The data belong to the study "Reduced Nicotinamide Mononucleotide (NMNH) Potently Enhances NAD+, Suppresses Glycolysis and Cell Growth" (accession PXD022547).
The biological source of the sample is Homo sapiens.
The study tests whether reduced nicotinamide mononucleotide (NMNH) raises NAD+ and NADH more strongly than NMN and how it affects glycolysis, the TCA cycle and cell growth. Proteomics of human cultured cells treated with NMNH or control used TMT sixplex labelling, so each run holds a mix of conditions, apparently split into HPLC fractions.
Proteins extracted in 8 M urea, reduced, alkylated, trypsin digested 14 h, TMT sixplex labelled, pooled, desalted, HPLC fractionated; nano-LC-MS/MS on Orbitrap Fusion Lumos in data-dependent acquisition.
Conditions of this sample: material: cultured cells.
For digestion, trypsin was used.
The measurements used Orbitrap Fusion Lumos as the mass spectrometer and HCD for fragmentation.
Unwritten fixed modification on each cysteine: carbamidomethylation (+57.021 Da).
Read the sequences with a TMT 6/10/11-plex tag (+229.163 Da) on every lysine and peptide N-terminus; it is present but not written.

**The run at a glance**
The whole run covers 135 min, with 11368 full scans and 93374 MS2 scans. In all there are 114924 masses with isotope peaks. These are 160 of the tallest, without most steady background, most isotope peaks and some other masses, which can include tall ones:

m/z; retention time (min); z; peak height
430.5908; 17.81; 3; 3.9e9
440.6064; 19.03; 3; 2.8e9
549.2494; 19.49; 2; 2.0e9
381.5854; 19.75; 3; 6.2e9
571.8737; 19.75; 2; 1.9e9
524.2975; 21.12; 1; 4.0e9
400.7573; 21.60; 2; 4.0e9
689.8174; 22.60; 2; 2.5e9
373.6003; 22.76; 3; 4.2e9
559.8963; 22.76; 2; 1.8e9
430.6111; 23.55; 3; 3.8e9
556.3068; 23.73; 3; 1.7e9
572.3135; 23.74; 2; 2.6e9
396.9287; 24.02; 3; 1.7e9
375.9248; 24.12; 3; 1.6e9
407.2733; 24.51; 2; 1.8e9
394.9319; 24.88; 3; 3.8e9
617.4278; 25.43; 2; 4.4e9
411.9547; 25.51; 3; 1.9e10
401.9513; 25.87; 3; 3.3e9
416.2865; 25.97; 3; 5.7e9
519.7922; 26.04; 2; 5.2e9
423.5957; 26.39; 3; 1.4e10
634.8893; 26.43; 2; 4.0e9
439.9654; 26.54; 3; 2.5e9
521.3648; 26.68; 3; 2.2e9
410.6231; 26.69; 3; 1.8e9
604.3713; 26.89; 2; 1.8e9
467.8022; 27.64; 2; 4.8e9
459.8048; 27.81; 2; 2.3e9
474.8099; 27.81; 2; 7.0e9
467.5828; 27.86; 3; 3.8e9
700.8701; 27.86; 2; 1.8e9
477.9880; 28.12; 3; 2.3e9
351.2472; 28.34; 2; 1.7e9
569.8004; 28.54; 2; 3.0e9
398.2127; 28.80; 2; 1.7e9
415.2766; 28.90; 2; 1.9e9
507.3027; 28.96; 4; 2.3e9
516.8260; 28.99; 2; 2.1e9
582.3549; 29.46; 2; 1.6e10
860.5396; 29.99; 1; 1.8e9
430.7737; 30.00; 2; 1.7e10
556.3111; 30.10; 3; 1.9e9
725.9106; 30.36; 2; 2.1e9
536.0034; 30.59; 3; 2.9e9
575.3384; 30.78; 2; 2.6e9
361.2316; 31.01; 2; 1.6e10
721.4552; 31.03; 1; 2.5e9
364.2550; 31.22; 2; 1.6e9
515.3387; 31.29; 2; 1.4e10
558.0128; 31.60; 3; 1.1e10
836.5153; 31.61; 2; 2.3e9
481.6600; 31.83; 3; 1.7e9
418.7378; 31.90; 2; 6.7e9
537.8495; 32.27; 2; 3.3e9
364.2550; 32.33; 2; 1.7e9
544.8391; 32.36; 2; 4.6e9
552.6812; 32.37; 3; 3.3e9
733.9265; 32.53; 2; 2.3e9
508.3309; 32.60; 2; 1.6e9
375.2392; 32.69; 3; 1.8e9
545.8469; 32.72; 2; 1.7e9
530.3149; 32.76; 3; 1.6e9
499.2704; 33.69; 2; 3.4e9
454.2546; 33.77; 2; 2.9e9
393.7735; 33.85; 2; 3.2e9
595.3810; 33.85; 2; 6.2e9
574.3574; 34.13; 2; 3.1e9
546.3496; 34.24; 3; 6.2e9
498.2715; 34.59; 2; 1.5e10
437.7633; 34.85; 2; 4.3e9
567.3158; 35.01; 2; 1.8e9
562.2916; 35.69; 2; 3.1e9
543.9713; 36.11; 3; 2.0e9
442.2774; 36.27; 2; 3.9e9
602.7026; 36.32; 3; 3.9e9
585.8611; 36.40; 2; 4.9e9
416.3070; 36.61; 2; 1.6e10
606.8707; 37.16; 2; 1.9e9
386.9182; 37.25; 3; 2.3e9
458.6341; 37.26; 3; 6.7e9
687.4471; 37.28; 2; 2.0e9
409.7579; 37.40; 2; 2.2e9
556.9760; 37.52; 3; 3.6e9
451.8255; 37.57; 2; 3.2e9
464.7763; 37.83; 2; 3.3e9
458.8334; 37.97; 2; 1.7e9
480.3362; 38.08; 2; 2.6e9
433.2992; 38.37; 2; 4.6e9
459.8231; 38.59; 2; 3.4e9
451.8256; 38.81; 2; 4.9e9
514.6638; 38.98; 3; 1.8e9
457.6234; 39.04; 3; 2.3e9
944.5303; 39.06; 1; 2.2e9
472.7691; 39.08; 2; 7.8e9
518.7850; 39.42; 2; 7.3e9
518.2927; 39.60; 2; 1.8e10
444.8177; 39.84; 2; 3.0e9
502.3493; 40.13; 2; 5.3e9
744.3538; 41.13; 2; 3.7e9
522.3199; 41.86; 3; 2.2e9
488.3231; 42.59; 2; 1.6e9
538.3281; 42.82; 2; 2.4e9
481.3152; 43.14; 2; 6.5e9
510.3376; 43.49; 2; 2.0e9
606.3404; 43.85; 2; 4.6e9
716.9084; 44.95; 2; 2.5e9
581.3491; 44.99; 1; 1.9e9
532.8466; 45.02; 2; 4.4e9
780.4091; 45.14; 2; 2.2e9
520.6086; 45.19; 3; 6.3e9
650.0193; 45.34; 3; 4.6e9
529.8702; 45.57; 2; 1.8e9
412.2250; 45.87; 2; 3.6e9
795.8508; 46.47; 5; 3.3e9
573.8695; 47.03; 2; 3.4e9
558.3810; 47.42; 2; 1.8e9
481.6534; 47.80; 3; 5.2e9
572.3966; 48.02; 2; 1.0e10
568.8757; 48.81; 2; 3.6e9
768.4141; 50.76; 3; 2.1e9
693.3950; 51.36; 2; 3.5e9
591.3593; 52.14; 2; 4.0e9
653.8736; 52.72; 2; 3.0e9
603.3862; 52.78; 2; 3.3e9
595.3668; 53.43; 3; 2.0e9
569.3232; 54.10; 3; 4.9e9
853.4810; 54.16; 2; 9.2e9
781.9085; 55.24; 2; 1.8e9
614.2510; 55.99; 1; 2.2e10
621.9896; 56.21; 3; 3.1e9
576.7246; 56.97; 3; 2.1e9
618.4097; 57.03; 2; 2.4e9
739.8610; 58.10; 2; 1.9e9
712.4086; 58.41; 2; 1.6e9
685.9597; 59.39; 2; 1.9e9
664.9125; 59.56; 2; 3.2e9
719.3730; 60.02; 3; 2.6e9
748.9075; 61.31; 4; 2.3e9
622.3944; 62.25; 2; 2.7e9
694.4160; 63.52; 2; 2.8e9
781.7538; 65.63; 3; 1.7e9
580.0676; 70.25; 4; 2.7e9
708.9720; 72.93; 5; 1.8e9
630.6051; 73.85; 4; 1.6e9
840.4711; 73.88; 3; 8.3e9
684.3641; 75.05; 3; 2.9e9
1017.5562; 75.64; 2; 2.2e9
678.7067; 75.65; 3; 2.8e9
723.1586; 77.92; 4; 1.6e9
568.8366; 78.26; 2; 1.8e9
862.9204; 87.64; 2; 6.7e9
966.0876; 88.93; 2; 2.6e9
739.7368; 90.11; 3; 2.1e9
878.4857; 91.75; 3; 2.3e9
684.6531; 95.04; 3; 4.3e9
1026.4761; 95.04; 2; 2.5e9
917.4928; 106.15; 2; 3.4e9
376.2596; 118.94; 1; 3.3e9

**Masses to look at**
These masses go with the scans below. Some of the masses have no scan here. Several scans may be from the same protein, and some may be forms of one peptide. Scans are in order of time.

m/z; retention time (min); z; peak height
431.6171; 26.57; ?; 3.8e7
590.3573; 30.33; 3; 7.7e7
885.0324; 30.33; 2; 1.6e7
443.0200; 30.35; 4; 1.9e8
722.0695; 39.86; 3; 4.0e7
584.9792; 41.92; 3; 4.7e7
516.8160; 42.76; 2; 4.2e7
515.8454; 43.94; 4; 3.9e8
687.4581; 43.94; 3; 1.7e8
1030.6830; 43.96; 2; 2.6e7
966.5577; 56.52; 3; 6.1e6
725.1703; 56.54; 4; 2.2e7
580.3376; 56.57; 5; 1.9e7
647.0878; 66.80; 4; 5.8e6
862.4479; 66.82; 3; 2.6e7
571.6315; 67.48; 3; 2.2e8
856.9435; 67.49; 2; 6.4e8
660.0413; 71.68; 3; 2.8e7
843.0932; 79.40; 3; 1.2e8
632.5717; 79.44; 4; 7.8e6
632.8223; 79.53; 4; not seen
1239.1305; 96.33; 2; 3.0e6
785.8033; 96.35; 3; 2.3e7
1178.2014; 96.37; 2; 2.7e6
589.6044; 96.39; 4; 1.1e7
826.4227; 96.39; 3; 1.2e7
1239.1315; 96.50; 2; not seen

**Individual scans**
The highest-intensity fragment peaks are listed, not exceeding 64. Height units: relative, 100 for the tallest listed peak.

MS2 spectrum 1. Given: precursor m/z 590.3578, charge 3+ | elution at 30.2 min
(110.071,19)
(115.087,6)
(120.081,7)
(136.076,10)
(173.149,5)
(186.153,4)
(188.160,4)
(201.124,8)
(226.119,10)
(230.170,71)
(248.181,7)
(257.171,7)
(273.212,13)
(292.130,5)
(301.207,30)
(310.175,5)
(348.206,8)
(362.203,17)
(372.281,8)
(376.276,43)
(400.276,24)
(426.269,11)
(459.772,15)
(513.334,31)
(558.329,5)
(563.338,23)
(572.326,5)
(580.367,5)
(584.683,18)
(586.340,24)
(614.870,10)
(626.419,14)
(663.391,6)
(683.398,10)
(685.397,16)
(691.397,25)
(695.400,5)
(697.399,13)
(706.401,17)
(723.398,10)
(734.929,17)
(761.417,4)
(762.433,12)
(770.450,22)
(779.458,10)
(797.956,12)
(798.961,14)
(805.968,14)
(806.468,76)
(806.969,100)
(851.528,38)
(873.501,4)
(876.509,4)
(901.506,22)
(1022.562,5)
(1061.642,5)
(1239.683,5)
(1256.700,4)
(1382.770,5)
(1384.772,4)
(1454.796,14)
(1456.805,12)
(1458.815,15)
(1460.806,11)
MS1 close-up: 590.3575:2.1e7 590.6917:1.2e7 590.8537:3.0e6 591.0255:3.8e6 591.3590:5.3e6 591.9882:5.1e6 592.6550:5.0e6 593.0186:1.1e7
Peptide matches:
#1 AVYQARPQLHK - 0.99
Source protein: E3 ubiquitin/ISG15 ligase TRIM25 (TRIM25, Q14258)
Peak annotations: immonium H 110.071; immonium Y 136.076; internal PQ 226.119; cleaved tag 230.170; y2²⁺ 257.171; a1 273.212; internal YQ 292.130; b1 301.207; a2 372.281; y1 376.276; b2 400.276; y5²⁺ 426.269; b6²⁺ 459.772; y2 513.334; b3 563.338; b8²⁺ 572.326; precursor-NH3³⁺ 584.683; y3 626.419; y9²⁺ 685.397; b4 691.397; b10²⁺ 697.399; y10²⁺ 734.929; b5 762.433; y5 851.528; b6-NH3 901.506; y7-NH3 1061.642

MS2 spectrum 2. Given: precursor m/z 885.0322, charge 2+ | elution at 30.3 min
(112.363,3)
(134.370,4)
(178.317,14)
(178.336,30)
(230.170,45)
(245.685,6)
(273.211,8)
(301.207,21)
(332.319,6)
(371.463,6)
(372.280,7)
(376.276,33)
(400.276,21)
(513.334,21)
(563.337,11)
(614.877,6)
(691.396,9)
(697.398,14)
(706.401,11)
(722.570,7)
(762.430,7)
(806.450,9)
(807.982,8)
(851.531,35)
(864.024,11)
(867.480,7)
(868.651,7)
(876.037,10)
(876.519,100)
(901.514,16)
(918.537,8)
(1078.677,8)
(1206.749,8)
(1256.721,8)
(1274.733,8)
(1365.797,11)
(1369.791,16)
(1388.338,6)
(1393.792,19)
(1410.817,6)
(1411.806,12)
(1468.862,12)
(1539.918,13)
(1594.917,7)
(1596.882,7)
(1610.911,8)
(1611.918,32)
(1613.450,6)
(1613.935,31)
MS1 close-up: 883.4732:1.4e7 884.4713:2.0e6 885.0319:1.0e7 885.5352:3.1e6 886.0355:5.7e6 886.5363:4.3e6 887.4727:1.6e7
Same neutral mass as scan 1, at another charge and at about the same time. Recurring here: scan 1's b2, b3, b4, b5, b10²⁺, y1, y2 and y5.
Peptide matches:
#1 AVYQARPQLHK - 0.99
Source protein: E3 ubiquitin/ISG15 ligase TRIM25 (TRIM25, Q14258)
Peak annotations: cleaved tag 230.170; a1 273.211; b1 301.207; a2 372.280; y1 376.276; b2 400.276; y2 513.334; b3 563.337; b4 691.396; b10²⁺ 697.398; b5 762.430; y5 851.531; precursor-H2O²⁺ 876.037; precursor-NH3²⁺ 876.519; b6-NH3 901.514; b6 918.537; y7 1078.677; b9 1256.721; a10 1365.797; y9 1369.791; b10 1393.792; y10 1468.862

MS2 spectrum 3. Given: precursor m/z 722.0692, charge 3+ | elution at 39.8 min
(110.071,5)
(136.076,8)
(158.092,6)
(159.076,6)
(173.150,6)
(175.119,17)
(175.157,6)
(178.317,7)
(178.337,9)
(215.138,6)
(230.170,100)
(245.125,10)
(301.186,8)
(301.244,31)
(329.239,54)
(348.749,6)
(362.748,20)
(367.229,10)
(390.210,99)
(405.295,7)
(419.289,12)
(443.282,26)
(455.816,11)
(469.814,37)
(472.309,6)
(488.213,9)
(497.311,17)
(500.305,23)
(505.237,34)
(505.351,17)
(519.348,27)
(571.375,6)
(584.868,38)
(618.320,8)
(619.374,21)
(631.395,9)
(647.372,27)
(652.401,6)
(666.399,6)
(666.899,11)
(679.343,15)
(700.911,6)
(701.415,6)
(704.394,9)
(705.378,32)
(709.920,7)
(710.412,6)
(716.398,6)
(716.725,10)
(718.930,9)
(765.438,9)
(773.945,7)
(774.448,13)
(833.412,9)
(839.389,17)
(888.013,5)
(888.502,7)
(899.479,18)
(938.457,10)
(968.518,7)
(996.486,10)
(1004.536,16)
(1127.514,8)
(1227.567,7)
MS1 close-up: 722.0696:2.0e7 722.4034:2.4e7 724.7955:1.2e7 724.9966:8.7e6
Peptide matches:
#1 HKLTVMYSQIN[Deamidated]GASR - 0.99
Source protein: E3 ubiquitin/ISG15 ligase TRIM25 (TRIM25, Q14258)
Peak annotations: immonium H 110.071; immonium Y 136.076; y1-NH3 158.092; internal AS 159.076; y1 175.119; internal LT 215.138; cleaved tag 230.170; y2-NH3 245.125; b2²⁺ 362.748; b1 367.229; y4 390.210; b3²⁺ 419.289; b4²⁺ 469.814; y5-NH3 488.213; y5 505.237; b5²⁺ 519.348; b6²⁺ 584.868; y6 618.320; b7²⁺ 666.399; b8-H2O²⁺ 700.911; b8-H2O²⁺ iso1 701.415; b8²⁺ 709.920; precursor-NH3³⁺ 716.398; b9-NH3²⁺ 765.438; b9²⁺ 773.945; y8 833.412; y10 1127.514

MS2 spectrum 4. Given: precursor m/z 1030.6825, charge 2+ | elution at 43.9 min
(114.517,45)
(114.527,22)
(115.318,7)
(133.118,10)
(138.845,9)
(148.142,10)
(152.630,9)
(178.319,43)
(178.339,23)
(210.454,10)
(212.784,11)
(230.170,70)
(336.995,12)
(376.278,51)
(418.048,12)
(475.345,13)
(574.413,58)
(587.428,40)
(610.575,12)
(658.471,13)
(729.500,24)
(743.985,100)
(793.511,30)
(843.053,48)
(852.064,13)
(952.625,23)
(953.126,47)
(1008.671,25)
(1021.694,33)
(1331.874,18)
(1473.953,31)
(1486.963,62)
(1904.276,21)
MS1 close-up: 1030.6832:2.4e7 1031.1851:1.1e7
Peptide matches:
#1 KAATALKDVVK - 0.99
Source protein: Protein disulfide-isomerase A6 (PDIA6, Q15084)
Peak annotations: cleaved tag 230.170; y1 376.278; y2 475.345; y3 574.413; b1 587.428; b2 658.471; b3 729.500; b8²⁺ 743.985; b9²⁺ 793.511; b10²⁺ 843.053; precursor-H2O²⁺ 1021.694; y8 1331.874; y10 1473.953; b8 1486.963

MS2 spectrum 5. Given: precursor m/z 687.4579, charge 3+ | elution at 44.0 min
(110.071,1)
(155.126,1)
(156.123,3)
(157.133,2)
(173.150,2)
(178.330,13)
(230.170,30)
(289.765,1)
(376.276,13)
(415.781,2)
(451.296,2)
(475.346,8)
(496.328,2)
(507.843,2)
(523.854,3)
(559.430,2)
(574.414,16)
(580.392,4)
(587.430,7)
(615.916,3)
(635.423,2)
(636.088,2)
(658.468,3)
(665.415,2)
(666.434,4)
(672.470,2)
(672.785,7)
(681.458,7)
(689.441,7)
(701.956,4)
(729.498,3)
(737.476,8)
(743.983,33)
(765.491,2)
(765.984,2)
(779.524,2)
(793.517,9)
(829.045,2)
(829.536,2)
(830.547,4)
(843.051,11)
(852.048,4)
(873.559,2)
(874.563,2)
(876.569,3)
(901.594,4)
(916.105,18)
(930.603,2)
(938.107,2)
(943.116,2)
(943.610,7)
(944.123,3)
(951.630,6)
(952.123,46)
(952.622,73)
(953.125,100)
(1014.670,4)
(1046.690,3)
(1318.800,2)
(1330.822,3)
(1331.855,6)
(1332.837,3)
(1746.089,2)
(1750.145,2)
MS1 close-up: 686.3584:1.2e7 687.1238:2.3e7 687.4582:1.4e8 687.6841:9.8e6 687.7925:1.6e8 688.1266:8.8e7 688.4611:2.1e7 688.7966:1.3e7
The same neutral mass as scan 4, in a different charge state and at about the same time. The peaks in common include scan 4's b3, b8²⁺, b9²⁺, b10²⁺, y1, y2, y3 and y8.
Peptide matches:
#1 KAATALKDVVK - 0.99
Source protein: Protein disulfide-isomerase A6 (PDIA6, Q15084)
Peak annotations: cleaved tag 230.170; y1 376.276; b4²⁺ 415.781; b5²⁺ 451.296; y2 475.346; b6²⁺ 507.843; y5²⁺ 523.854; a1 559.430; y3 574.414; y6²⁺ 580.392; b1 587.430; y7²⁺ 615.916; b2 658.468; y8²⁺ 666.434; precursor-H2O³⁺ 681.458; y4 689.441; y9²⁺ 701.956; b3 729.498; y10²⁺ 737.476; b8²⁺ 743.983; b9²⁺ 793.517; b4 830.547; b10²⁺ 843.051; b5 901.594; b6 1014.670; y5 1046.690; y8 1331.855

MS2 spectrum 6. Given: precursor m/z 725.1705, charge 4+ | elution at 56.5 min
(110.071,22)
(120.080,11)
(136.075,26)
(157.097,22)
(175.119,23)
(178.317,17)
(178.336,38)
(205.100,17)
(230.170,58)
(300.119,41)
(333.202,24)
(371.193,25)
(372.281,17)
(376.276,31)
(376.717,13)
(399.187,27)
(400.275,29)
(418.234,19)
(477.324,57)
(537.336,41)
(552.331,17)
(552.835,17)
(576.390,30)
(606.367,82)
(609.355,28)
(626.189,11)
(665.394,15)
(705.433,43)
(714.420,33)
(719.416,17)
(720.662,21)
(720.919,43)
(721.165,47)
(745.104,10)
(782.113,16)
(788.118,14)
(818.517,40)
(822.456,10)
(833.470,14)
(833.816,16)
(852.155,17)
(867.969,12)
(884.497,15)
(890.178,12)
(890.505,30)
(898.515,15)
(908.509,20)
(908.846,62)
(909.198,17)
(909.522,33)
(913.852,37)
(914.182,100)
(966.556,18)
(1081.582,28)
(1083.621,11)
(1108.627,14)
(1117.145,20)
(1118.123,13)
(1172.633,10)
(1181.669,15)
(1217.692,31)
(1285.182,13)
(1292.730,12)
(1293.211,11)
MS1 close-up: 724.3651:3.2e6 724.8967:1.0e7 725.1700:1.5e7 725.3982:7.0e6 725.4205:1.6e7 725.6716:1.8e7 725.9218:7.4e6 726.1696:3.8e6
Peptide matches:
#1 GIHQSTIDLKNELKQCIGR - 0.90
Source protein: E3 ubiquitin/ISG15 ligase TRIM25 (TRIM25, Q14258)
Peak annotations: immonium H 110.071; y1 175.119; cleaved tag 230.170; b4²⁺ 333.202; a2 372.281; b5²⁺ 376.717; b2 400.275; b6-H2O²⁺ 418.234; b3 537.336; y7²⁺ 552.331; y7²⁺ iso1 552.835; y11³⁺ 606.367; b4 665.394; precursor-H2O⁴⁺ 720.662; precursor-NH3⁴⁺ 720.919; precursor-NH3⁴⁺ iso1 721.165; y15³⁺ 745.104; y17³⁺ 833.470; b7 966.556; b8 1081.582; y15-NH3²⁺ 1108.627; y15²⁺ 1117.145

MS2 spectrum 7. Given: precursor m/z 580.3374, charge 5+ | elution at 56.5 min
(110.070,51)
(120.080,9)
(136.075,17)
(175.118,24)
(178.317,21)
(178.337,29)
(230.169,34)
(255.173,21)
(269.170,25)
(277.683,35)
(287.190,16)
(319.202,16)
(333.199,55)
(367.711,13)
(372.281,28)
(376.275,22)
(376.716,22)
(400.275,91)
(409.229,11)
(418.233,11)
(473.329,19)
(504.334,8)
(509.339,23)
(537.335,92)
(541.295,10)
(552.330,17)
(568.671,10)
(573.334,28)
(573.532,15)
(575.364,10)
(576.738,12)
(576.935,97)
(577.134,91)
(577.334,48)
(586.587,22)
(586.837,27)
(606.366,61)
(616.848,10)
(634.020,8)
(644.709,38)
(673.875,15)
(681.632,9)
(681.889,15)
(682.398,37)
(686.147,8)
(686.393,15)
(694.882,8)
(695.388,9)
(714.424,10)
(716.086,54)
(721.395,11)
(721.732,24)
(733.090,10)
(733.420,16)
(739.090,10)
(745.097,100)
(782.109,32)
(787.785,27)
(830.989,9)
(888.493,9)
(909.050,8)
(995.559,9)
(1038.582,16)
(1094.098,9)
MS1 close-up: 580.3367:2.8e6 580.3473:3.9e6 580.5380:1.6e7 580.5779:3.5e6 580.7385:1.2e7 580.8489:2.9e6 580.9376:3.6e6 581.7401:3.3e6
Same neutral mass as scan 6, in a different charge state and at about the same time. Shared peaks include scan 6's b2, b3, b4²⁺, b5²⁺, y1, y7²⁺, y11³⁺ and y15³⁺.
Peptide matches:
#1 GIHQSTIDLKNELKQCIGR - 0.99
Source protein: E3 ubiquitin/ISG15 ligase TRIM25 (TRIM25, Q14258)
Peak annotations: immonium H 110.070; y1 175.118; cleaved tag 230.169; b3²⁺ 269.170; b1 287.190; b4²⁺ 333.199; b5-H2O²⁺ 367.711; a2 372.281; b5²⁺ 376.716; b2 400.275; b6-H2O²⁺ 418.233; a3 509.339; b3 537.335; b8²⁺ 541.295; y7²⁺ 552.330; y10³⁺ 568.671; precursor-H2O⁵⁺ 576.738; precursor-NH3⁵⁺ 576.935; precursor-NH3⁵⁺ iso1 577.134; precursor-NH3⁵⁺ iso2 577.334; y11³⁺ 606.366; y8²⁺ 616.848; y12³⁺ 644.709; y9²⁺ 673.875; y13³⁺ 682.398; y14³⁺ 716.086; y15³⁺ 745.097; y16³⁺ 787.785; y11²⁺ 909.050

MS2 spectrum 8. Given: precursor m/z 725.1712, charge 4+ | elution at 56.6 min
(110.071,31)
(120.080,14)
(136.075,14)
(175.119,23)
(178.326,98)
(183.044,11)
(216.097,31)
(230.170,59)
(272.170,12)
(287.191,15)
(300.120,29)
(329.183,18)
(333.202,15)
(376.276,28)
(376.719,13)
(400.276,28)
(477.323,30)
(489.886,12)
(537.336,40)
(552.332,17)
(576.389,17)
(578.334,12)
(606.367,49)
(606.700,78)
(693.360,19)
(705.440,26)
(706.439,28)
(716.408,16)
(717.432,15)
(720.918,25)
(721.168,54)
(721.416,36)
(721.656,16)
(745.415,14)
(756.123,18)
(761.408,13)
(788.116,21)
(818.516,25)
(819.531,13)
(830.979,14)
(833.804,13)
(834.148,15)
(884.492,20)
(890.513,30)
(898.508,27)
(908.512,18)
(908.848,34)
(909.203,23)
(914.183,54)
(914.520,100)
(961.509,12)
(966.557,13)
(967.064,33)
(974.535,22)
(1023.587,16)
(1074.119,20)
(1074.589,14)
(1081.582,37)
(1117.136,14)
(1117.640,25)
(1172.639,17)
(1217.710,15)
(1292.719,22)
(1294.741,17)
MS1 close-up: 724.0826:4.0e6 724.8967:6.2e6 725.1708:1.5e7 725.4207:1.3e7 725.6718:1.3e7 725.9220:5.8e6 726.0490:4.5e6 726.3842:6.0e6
Same precursor as scan 6 and at about the same time. The peaks in common include that scan's b4²⁺, b5²⁺, b7, b8, y1, y7²⁺, y11³⁺ and y15²⁺.
Peptide matches:
#1 GIHQSTIDLKNELKQCIGR - 0.99
Source protein: E3 ubiquitin/ISG15 ligase TRIM25 (TRIM25, Q14258)
Peak annotations: immonium H 110.071; y1 175.119; cleaved tag 230.170; b1 287.191; b4²⁺ 333.202; b5²⁺ 376.719; b2 400.276; b3 537.336; y7²⁺ 552.332; y11³⁺ 606.367; y11³⁺ iso1 606.700; precursor-NH3⁴⁺ 720.918; precursor-NH3⁴⁺ iso1 721.168; precursor-NH3⁴⁺ iso2 721.416; b18³⁺ 908.512; b18³⁺ iso1 908.848; b7 966.557; b8 1081.582; y15²⁺ 1117.136; y15²⁺ iso1 1117.640

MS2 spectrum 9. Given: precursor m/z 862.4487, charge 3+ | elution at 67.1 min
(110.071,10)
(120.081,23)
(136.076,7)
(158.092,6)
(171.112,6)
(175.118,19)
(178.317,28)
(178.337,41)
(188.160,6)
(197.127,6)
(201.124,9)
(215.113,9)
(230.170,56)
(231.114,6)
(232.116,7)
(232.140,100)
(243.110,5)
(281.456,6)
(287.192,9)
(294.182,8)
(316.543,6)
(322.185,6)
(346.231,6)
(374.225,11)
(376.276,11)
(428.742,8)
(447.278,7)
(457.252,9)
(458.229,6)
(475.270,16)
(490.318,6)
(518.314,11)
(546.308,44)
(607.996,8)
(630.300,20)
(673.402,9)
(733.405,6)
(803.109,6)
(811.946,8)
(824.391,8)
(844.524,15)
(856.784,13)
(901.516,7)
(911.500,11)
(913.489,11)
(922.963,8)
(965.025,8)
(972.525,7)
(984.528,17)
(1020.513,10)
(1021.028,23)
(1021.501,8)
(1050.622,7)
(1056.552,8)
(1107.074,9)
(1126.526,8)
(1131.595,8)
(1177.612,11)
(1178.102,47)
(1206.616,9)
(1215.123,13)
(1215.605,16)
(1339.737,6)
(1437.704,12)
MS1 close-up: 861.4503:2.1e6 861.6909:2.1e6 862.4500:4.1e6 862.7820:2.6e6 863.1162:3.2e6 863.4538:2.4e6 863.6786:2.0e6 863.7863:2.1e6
Peptide matches:
#1 GSTAPVGGGAFPTIVEREPWDGR - 0.99
Source protein: Protein disulfide-isomerase A6 (PDIA6, Q15084)
Peak annotations: immonium F 120.081; y1-NH3 158.092; y1 175.118; internal PV 197.127; y2-NH3 215.113; cleaved tag 230.170; y2 232.140; internal GGGA 243.110; b1 287.192; a2 346.231; b2 374.225; a3 447.278; y7²⁺ 458.229; b3 475.270; a4 518.314; b4 546.308; y5 630.300; precursor-NH3³⁺ 856.784; b9 913.489; b10 984.528; y19²⁺ 1020.513; y9-NH3 1126.526; b11 1131.595; b21²⁺ 1177.612; y12-NH3 1437.704

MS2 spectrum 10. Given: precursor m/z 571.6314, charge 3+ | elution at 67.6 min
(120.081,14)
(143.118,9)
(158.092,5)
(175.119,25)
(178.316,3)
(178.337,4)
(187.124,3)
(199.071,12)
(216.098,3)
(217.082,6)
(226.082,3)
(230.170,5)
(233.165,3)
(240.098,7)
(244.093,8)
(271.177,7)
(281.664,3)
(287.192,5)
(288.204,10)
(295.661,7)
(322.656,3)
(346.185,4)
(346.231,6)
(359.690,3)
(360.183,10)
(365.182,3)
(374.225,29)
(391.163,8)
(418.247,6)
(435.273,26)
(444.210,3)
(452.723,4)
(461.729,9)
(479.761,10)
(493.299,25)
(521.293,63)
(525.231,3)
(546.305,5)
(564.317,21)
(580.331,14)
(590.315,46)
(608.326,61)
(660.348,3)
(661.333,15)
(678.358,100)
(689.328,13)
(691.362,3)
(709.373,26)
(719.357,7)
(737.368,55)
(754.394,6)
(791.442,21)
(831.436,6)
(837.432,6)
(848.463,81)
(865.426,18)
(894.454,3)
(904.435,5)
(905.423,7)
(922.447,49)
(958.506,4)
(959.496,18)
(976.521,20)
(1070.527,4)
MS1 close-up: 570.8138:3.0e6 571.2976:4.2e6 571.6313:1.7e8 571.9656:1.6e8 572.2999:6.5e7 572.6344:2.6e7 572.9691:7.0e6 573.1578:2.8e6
Peptide matches:
#1 GSFSEQGINEFLR - 0.99
Source protein: Protein disulfide-isomerase A6 (PDIA6, Q15084)
Peak annotations: immonium F 120.081; y1-NH3 158.092; y1 175.119; internal SE-H2O 199.071; internal NE-CO 216.098; internal SE 217.082; internal NE-H2O 226.082; cleaved tag 230.170; internal NE 244.093; y2-NH3 271.177; b1 287.192; y2 288.204; a2 346.231; b2 374.225; internal NEF 391.163; y3-NH3 418.247; y3 435.273; y8-H2O²⁺ 479.761; a3 493.299; b3 521.293; y4-H2O 546.305; y4 564.317; a4 580.331; b4-H2O 590.315; b4 608.326; y5-H2O 660.348; y5-NH3 661.333; y5 678.358; a5 709.373; b5-H2O 719.357; b5 737.368; y6 791.442; y7-NH3 831.436; a6 837.432; y7 848.463; b6 865.426; a7 894.454; b7-H2O 904.435; b7-NH3 905.423; b7 922.447; y8-H2O 958.506; y8-NH3 959.496; y8 976.521

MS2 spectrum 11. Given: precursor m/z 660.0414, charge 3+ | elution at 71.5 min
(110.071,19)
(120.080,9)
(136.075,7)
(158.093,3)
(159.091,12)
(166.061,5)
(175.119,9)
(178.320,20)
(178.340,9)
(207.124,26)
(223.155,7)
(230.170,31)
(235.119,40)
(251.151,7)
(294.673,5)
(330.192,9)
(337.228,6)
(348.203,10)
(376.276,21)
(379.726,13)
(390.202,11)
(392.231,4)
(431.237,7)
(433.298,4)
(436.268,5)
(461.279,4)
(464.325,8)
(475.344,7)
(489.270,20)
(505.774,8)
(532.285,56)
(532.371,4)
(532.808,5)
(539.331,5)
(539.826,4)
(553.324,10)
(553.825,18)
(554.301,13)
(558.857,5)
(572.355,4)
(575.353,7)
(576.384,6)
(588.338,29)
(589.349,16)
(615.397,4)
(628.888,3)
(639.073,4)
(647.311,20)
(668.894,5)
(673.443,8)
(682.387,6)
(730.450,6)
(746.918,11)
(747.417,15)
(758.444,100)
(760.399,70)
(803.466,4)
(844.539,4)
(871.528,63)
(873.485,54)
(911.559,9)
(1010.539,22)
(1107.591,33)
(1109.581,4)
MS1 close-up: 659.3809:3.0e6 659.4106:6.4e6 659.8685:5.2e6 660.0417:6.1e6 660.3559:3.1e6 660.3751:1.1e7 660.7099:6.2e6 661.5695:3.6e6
Peptide matches:
#1 CVVAVLPHILDTGAAGR - 0.99
Source protein: Protein disulfide-isomerase A6 (PDIA6, Q15084)
Peak annotations: immonium H 110.071; y1-NH3 158.093; y1 175.119; internal PH-CO 207.124; internal HI-CO 223.155; cleaved tag 230.170; internal PH 235.119; internal HI 251.151; internal LPH 348.203; b1 390.202; y5 431.237; a2 461.279; b2 489.270; y10²⁺ 505.774; y6 532.285; b8²⁺ 553.324; y11²⁺ 554.301; b3 588.338; y7 647.311; a5 730.450; b5 758.444; y8 760.399; b6 871.528; y9 873.485; y10 1010.539; y11 1107.591

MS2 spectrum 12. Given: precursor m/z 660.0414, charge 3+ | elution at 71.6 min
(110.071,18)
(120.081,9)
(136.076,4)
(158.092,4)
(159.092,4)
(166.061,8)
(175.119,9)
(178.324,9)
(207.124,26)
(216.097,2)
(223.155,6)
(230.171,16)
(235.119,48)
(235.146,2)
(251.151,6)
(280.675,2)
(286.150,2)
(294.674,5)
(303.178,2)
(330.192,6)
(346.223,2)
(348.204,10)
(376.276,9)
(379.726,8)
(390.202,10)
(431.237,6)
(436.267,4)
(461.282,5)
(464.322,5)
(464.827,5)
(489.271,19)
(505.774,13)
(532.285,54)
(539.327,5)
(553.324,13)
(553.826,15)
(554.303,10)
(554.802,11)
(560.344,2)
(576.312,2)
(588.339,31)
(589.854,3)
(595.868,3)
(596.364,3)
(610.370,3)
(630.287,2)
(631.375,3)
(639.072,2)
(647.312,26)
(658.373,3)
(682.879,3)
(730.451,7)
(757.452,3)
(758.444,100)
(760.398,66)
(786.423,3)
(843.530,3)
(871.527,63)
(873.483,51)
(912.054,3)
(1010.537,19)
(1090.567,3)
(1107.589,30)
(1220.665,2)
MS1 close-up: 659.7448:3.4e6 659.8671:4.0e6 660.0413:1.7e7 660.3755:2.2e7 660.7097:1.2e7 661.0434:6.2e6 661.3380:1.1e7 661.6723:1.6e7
The same precursor as scan 11 and at about the same time. Recurring here: that scan's y6, y7, y8, y9, y10, y10²⁺, y11 and y11²⁺.
Peptide matches:
#1 CVVAVLPHILDTGAAGR - 0.99
Source protein: Protein disulfide-isomerase A6 (PDIA6, Q15084)
Peak annotations: immonium H 110.071; y1-NH3 158.092; y1 175.119; internal PH-CO 207.124; internal HI-CO 223.155; cleaved tag 230.171; internal PH 235.119; internal HI 251.151; y3-NH3 286.150; y3 303.178; internal LPH 348.204; b1 390.202; y5 431.237; b2 489.271; y10²⁺ 505.774; y6 532.285; b8²⁺ 553.324; b8²⁺ iso1 553.826; y11²⁺ 554.303; y11²⁺ iso1 554.802; a3 560.344; internal PHILD 576.312; b3 588.339; y7-NH3 630.287; y7 647.312; a5 730.451; b5 758.444; y8 760.398; a6 843.530; b6 871.527; y9 873.483; y10 1010.537; y11-NH3 1090.567; y11 1107.589; y12 1220.665

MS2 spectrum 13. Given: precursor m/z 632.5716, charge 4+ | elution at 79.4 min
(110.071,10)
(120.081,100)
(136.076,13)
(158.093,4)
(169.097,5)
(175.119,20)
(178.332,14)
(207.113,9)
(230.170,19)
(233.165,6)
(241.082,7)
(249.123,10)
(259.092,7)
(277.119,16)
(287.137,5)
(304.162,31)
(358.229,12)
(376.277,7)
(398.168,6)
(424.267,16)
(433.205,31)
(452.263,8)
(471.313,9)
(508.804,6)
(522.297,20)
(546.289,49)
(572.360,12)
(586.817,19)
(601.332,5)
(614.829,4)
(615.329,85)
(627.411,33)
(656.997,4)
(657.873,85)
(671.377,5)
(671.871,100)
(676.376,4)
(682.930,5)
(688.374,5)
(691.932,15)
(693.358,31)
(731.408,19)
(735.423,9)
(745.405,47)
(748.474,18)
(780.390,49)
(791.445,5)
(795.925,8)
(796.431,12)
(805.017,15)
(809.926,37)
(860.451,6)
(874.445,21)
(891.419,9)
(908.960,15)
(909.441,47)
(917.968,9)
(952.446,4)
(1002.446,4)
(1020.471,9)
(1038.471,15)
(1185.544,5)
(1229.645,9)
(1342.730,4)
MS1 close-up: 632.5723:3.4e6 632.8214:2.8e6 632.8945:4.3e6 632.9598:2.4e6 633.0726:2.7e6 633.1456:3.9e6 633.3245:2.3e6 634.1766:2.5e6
Peptide matches:
#1 QLPFRGDEGIFEESFIEER - 0.99
Source protein: Sorting nexin-12 (SNX12, Q9UMY4)
Peak annotations: immonium F 120.081; y1-NH3 158.093; y1 175.119; cleaved tag 230.170; internal EE-H2O 241.082; internal FE-CO 249.123; internal EE 259.092; internal FE 277.119; y2-NH3 287.137; y2 304.162; b1 358.229; y3 433.205; b2 471.313; b7²⁺ 522.297; y4 546.289; b8²⁺ 586.817; b9²⁺ 615.329; b10²⁺ 671.871; y5 693.358; b11²⁺ 745.405; y6 780.390; b12²⁺ 809.926; b13²⁺ 874.445; y7-H2O 891.419; b14-H2O²⁺ 908.960; b14²⁺ 917.968; y8-H2O 1020.471; y8 1038.471; y9 1185.544; b9 1229.645; b10 1342.730

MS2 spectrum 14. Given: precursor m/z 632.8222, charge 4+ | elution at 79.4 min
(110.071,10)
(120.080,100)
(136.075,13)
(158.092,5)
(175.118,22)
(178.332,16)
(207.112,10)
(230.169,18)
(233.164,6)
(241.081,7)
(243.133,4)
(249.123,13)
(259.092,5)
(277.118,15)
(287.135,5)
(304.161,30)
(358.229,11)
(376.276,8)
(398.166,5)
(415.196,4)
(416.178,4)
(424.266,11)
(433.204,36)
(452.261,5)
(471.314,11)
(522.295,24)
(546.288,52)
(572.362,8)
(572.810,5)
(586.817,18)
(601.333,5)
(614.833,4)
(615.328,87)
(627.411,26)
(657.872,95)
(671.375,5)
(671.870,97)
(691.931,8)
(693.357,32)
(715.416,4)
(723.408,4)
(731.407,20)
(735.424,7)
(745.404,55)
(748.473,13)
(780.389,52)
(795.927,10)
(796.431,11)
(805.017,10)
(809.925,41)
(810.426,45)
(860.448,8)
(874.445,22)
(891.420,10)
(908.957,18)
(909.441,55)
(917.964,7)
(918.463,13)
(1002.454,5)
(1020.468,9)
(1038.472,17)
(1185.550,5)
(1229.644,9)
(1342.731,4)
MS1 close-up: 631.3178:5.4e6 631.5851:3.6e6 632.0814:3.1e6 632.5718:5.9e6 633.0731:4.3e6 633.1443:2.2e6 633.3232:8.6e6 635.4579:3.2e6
Peptide matches:
#1 QLPFRGDEGIFEESFIEER as its M+1 isotope - 0.99
Source protein: Sorting nexin-12 (SNX12, Q9UMY4)
Peak annotations: immonium F 120.080; y1-NH3 158.092; y1 175.118; cleaved tag 230.169; internal EE-H2O 241.081; internal IE 243.133; internal FE-CO 249.123; internal EE 259.092; internal FE 277.118; y2-NH3 287.135; y2 304.161; b1 358.229; y3-H2O 415.196; y3-NH3 416.178; y3 433.204; b2 471.314; b7²⁺ 522.295; y4 546.288; b8²⁺ 586.817; b9²⁺ 615.328; b10²⁺ 671.870; y5 693.357; b11²⁺ 745.404; y6 780.389; b12²⁺ 809.925; b12²⁺ iso1 810.426; b13²⁺ 874.445; y7-H2O 891.420; b14-H2O²⁺ 908.957; b14²⁺ 917.964; b14²⁺ iso1 918.463; y8-H2O 1020.468; y8 1038.472; y9 1185.550; b9 1229.644; b10 1342.731

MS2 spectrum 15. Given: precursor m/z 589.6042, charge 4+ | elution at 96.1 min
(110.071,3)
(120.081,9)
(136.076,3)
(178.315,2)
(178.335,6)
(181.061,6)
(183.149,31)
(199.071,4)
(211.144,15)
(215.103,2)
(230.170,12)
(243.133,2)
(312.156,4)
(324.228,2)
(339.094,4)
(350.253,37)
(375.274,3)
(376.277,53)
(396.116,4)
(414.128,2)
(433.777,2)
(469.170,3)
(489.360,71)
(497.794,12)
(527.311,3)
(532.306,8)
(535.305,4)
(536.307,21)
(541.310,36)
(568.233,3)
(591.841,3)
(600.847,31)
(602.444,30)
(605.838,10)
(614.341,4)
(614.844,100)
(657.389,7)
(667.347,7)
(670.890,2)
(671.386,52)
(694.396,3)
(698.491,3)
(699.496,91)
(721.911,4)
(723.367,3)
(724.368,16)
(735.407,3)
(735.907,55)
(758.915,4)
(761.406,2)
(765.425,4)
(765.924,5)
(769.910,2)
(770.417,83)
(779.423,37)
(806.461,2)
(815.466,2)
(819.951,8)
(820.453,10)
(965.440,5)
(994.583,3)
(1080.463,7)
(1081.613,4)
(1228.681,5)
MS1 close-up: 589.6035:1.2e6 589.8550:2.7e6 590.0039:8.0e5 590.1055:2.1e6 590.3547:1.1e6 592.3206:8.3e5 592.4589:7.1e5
Peptide matches:
#1 KMFESFIESVPLLK - 0.99
Source protein: cAMP-dependent protein kinase type II-alpha regulatory subunit (PRKAR2A, P13861)
Peak annotations: immonium F 120.081; internal PL-CO 183.149; internal PL 211.144; cleaved tag 230.170; internal IE 243.133; internal PLL 324.228; y4²⁺ 350.253; y1 376.277; y2 489.360; b4²⁺ 497.794; b5-H2O²⁺ 532.306; b5²⁺ 541.310; y3 602.444; b6-H2O²⁺ 605.838; b6²⁺ 614.844; b7²⁺ 671.386; y4 699.496; b8²⁺ 735.907; b9-H2O²⁺ 770.417; b9²⁺ 779.423; b10-H2O²⁺ 819.951; b10-NH3²⁺ 820.453; b4 994.583; b5 1081.613; b6 1228.681

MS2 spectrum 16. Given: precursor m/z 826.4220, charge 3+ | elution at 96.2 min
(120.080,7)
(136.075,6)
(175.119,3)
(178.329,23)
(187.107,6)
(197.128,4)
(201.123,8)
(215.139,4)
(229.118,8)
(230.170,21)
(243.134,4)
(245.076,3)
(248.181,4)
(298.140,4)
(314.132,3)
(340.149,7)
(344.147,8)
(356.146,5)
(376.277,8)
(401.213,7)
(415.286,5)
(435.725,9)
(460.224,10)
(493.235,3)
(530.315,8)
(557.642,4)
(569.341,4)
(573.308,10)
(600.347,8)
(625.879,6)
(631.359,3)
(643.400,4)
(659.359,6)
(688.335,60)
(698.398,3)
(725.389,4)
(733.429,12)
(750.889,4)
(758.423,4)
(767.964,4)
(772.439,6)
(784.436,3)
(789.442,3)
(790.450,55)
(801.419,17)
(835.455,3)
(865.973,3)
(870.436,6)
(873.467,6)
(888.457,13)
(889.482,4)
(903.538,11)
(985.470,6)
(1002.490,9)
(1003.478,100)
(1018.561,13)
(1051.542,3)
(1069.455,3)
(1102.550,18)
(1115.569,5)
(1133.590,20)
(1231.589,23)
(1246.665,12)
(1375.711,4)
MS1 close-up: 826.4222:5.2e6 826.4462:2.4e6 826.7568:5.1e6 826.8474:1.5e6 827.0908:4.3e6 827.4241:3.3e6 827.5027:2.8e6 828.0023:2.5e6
Peptide matches:
#1 DDIDLSDVELDDLGKDEL - 0.99
Source protein: Protein disulfide-isomerase A6 (PDIA6, Q15084)
Peak annotations: internal LS 201.123; internal DI 229.118; cleaved tag 230.170; y2-H2O 243.134; internal DE 245.076; internal DID 344.147; internal GK 415.286; b2 460.224; internal GKD 530.315; b3 573.308; internal DLGK 643.400; internal GKDE 659.359; b4 688.335; y4 733.429; y5-H2O 772.439; y5 790.450; b5 801.419; b6-H2O 870.436; b6 888.457; y6 903.538; b7-H2O 985.470; b7 1003.478; y7 1018.561; b15²⁺ 1051.542; b8 1102.550; y8-H2O 1115.569; y8 1133.590; b9 1231.589; y9 1246.665; y10 1375.711

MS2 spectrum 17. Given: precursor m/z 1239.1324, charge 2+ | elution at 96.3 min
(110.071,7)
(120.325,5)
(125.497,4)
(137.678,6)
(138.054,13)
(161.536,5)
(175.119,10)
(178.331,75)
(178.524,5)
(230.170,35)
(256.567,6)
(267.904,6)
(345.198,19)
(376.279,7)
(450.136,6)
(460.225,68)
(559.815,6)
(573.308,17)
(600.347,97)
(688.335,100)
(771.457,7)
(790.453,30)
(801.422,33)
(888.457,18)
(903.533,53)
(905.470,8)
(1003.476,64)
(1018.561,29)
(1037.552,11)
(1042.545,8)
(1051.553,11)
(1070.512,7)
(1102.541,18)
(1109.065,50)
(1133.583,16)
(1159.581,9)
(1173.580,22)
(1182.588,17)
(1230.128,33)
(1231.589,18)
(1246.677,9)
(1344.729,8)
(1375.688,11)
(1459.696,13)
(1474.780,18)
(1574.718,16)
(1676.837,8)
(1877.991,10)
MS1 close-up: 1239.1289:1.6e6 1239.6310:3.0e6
Same neutral mass as scan 16, at another charge and at about the same time. Shared peaks include scan 16's b8, b9, b15²⁺, y5, y6, y7, y8 and y9.
Peptide matches:
#1 DDIDLSDVELDDLGKDEL - 0.99
Source protein: Protein disulfide-isomerase A6 (PDIA6, Q15084)
Peak annotations: cleaved tag 230.170; b1 345.198; b2 460.225; b3 573.308; b4 688.335; y5 790.453; b5 801.422; b6 888.457; y6 903.533; b7 1003.476; y7 1018.561; b15-H2O²⁺ 1042.545; b15²⁺ 1051.553; b8 1102.541; b16²⁺ 1109.065; y8 1133.583; b17²⁺ 1173.580; precursor-H2O²⁺ 1230.128; b9 1231.589; y9 1246.677; b11 1459.696; y11 1474.780; b12 1574.718; y13 1676.837

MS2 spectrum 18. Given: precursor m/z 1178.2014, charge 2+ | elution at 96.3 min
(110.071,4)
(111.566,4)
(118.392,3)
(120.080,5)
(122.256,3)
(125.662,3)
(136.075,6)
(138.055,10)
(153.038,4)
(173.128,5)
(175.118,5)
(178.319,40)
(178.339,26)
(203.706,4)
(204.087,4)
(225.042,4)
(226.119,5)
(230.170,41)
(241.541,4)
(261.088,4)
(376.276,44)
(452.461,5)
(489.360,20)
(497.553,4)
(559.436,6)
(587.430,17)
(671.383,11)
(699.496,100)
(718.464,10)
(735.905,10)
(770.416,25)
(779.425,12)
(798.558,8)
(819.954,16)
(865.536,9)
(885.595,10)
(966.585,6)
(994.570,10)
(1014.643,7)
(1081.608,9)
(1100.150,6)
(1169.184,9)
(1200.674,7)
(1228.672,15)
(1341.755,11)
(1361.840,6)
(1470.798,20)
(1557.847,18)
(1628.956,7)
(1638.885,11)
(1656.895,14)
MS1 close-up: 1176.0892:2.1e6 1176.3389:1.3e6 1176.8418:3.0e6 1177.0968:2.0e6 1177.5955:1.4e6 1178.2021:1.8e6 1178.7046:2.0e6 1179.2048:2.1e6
Same neutral mass as scan 15, at another charge and at about the same time. Recurring here: scan 15's b5, b6, b7²⁺, b8²⁺, b9²⁺, y1, y2 and y4.
Peptide matches:
#1 KMFESFIESVPLLK - 0.99
Source protein: cAMP-dependent protein kinase type II-alpha regulatory subunit (PRKAR2A, P13861)
Peak annotations: immonium F 120.080; cleaved tag 230.170; y1 376.276; y2 489.360; a1 559.436; b1 587.430; b7²⁺ 671.383; y4 699.496; b2 718.464; b8²⁺ 735.905; b9-H2O²⁺ 770.416; b9²⁺ 779.425; y5 798.558; b10-H2O²⁺ 819.954; b3 865.536; y6 885.595; a4 966.585; b4 994.570; y7 1014.643; b5 1081.608; precursor-H2O²⁺ 1169.184; b6 1228.672; b7 1341.755; y10 1361.840; b8 1470.798; b9 1557.847; b10-H2O 1638.885; b10 1656.895

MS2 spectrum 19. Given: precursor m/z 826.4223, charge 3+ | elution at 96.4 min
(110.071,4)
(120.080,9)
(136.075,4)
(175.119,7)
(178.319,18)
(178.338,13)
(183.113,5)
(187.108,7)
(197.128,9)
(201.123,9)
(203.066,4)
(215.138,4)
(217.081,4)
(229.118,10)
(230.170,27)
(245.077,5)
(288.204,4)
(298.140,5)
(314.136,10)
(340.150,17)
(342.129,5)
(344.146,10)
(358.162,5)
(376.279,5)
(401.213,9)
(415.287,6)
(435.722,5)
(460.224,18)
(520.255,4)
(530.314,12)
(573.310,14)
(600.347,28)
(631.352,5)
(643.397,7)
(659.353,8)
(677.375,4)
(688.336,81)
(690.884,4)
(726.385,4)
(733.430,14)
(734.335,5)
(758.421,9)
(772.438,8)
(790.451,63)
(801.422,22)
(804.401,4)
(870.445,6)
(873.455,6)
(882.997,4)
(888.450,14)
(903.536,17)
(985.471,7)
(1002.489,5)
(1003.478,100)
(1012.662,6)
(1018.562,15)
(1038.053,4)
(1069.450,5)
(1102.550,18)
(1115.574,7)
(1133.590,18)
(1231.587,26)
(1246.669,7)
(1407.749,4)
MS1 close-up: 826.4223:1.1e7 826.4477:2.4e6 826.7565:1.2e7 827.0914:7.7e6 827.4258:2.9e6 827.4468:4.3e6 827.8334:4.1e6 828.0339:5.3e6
Same precursor as scan 16 and at about the same time. Shared peaks include scan 16's b8, b9, y4, y5, y6, y7, y8 and y9.
Peptide matches:
#1 DDIDLSDVELDDLGKDEL - 0.99
Source protein: Protein disulfide-isomerase A6 (PDIA6, Q15084)
Peak annotations: internal LS-H2O 183.113; internal LS 201.123; internal SD 203.066; internal DE-CO 217.081; internal DI 229.118; cleaved tag 230.170; internal DE 245.077; internal DID 344.146; y3-H2O 358.162; internal GK 415.287; b2 460.224; internal GKD 530.314; b3 573.310; internal DLGK 643.397; internal GKDE 659.353; b4 688.336; y4 733.430; y5-H2O 772.438; y5 790.451; b5 801.422; b6-H2O 870.445; b6 888.450; y6 903.536; b7-H2O 985.471; b7 1003.478; y7 1018.562; b8 1102.550; y8-H2O 1115.574; y8 1133.590; b9 1231.587; y9 1246.669

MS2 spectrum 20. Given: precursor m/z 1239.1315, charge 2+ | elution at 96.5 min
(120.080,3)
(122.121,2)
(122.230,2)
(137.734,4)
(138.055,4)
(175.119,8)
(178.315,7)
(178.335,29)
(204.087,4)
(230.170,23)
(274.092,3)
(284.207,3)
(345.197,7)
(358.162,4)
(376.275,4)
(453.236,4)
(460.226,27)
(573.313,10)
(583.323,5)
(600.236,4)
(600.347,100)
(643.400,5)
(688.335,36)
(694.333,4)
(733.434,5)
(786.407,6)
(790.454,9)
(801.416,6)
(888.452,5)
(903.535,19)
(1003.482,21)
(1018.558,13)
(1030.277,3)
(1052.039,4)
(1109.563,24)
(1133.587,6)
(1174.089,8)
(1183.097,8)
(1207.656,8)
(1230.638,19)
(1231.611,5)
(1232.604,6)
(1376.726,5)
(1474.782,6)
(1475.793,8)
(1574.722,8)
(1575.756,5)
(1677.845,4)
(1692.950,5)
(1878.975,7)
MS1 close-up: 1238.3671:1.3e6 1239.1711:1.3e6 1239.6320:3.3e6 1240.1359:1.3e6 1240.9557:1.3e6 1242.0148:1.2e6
Same precursor as scan 17 and at about the same time. Shared peaks include that scan's b7, b9, b12, y5, y6, y7, y8 and y11.
Peptide matches:
#1 DDIDLSDVELDDLGKDEL - 0.99
Source protein: Protein disulfide-isomerase A6 (PDIA6, Q15084)
Peak annotations: cleaved tag 230.170; b1 345.197; y3-H2O 358.162; b2 460.226; b3 573.313; internal DLGK 643.400; b4 688.335; y4 733.434; y12-H2O²⁺ 786.407; y5 790.454; b5 801.416; b6 888.452; y6 903.535; b7 1003.482; y7 1018.558; y8 1133.587; precursor-NH3²⁺ 1230.638; b9 1231.611; b9 iso1 1232.604; y11 1474.782; y11 iso1 1475.793; b12 1574.722

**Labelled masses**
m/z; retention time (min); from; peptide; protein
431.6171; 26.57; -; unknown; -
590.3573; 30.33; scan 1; AVYQARPQLHK; TRIM25
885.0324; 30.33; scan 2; AVYQARPQLHK; TRIM25
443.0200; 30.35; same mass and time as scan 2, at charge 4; AVYQARPQLHK; TRIM25
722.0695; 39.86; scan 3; HKLTVMYSQIN[Deamidated]GASR; TRIM25
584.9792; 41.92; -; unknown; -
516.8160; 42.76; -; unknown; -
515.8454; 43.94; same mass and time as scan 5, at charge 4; KAATALKDVVK; PDIA6
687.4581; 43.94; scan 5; KAATALKDVVK; PDIA6
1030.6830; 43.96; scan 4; KAATALKDVVK; PDIA6
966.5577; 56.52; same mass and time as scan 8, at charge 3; GIHQSTIDLKNELKQCIGR; TRIM25
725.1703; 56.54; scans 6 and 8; GIHQSTIDLKNELKQCIGR; TRIM25
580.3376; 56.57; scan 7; GIHQSTIDLKNELKQCIGR; TRIM25
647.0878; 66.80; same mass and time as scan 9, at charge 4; GSTAPVGGGAFPTIVEREPWDGR; PDIA6
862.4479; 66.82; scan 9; GSTAPVGGGAFPTIVEREPWDGR; PDIA6
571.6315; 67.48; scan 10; GSFSEQGINEFLR; PDIA6
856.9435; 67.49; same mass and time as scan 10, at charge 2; GSFSEQGINEFLR; PDIA6
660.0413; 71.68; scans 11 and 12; CVVAVLPHILDTGAAGR; PDIA6
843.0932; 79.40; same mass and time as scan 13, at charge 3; QLPFRGDEGIFEESFIEER; SNX12
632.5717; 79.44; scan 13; QLPFRGDEGIFEESFIEER; SNX12
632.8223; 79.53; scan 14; QLPFRGDEGIFEESFIEER as its M+1 isotope; SNX12
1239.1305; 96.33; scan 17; DDIDLSDVELDDLGKDEL; PDIA6
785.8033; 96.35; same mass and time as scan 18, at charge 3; KMFESFIESVPLLK; PRKAR2A
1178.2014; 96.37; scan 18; KMFESFIESVPLLK; PRKAR2A
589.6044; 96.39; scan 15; KMFESFIESVPLLK; PRKAR2A
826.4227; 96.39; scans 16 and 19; DDIDLSDVELDDLGKDEL; PDIA6
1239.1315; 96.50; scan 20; DDIDLSDVELDDLGKDEL; PDIA6

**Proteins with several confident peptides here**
- Scans 1, 2, 3, 6, 7 and 8: 3 peptides of E3 ubiquitin/ISG15 ligase TRIM25 (TRIM25, Q14258). These scans cover residues 55-65, 204-218 and 336-354 of its 630 residues.
- Scans 4, 5, 9, 10, 11, 12, 16, 17, 19 and 20: 5 peptides of Protein disulfide-isomerase A6 (PDIA6, Q15084). These scans cover residues 67-77, 297-313, 374-386, 393-415 and 423-440 of its 440 residues.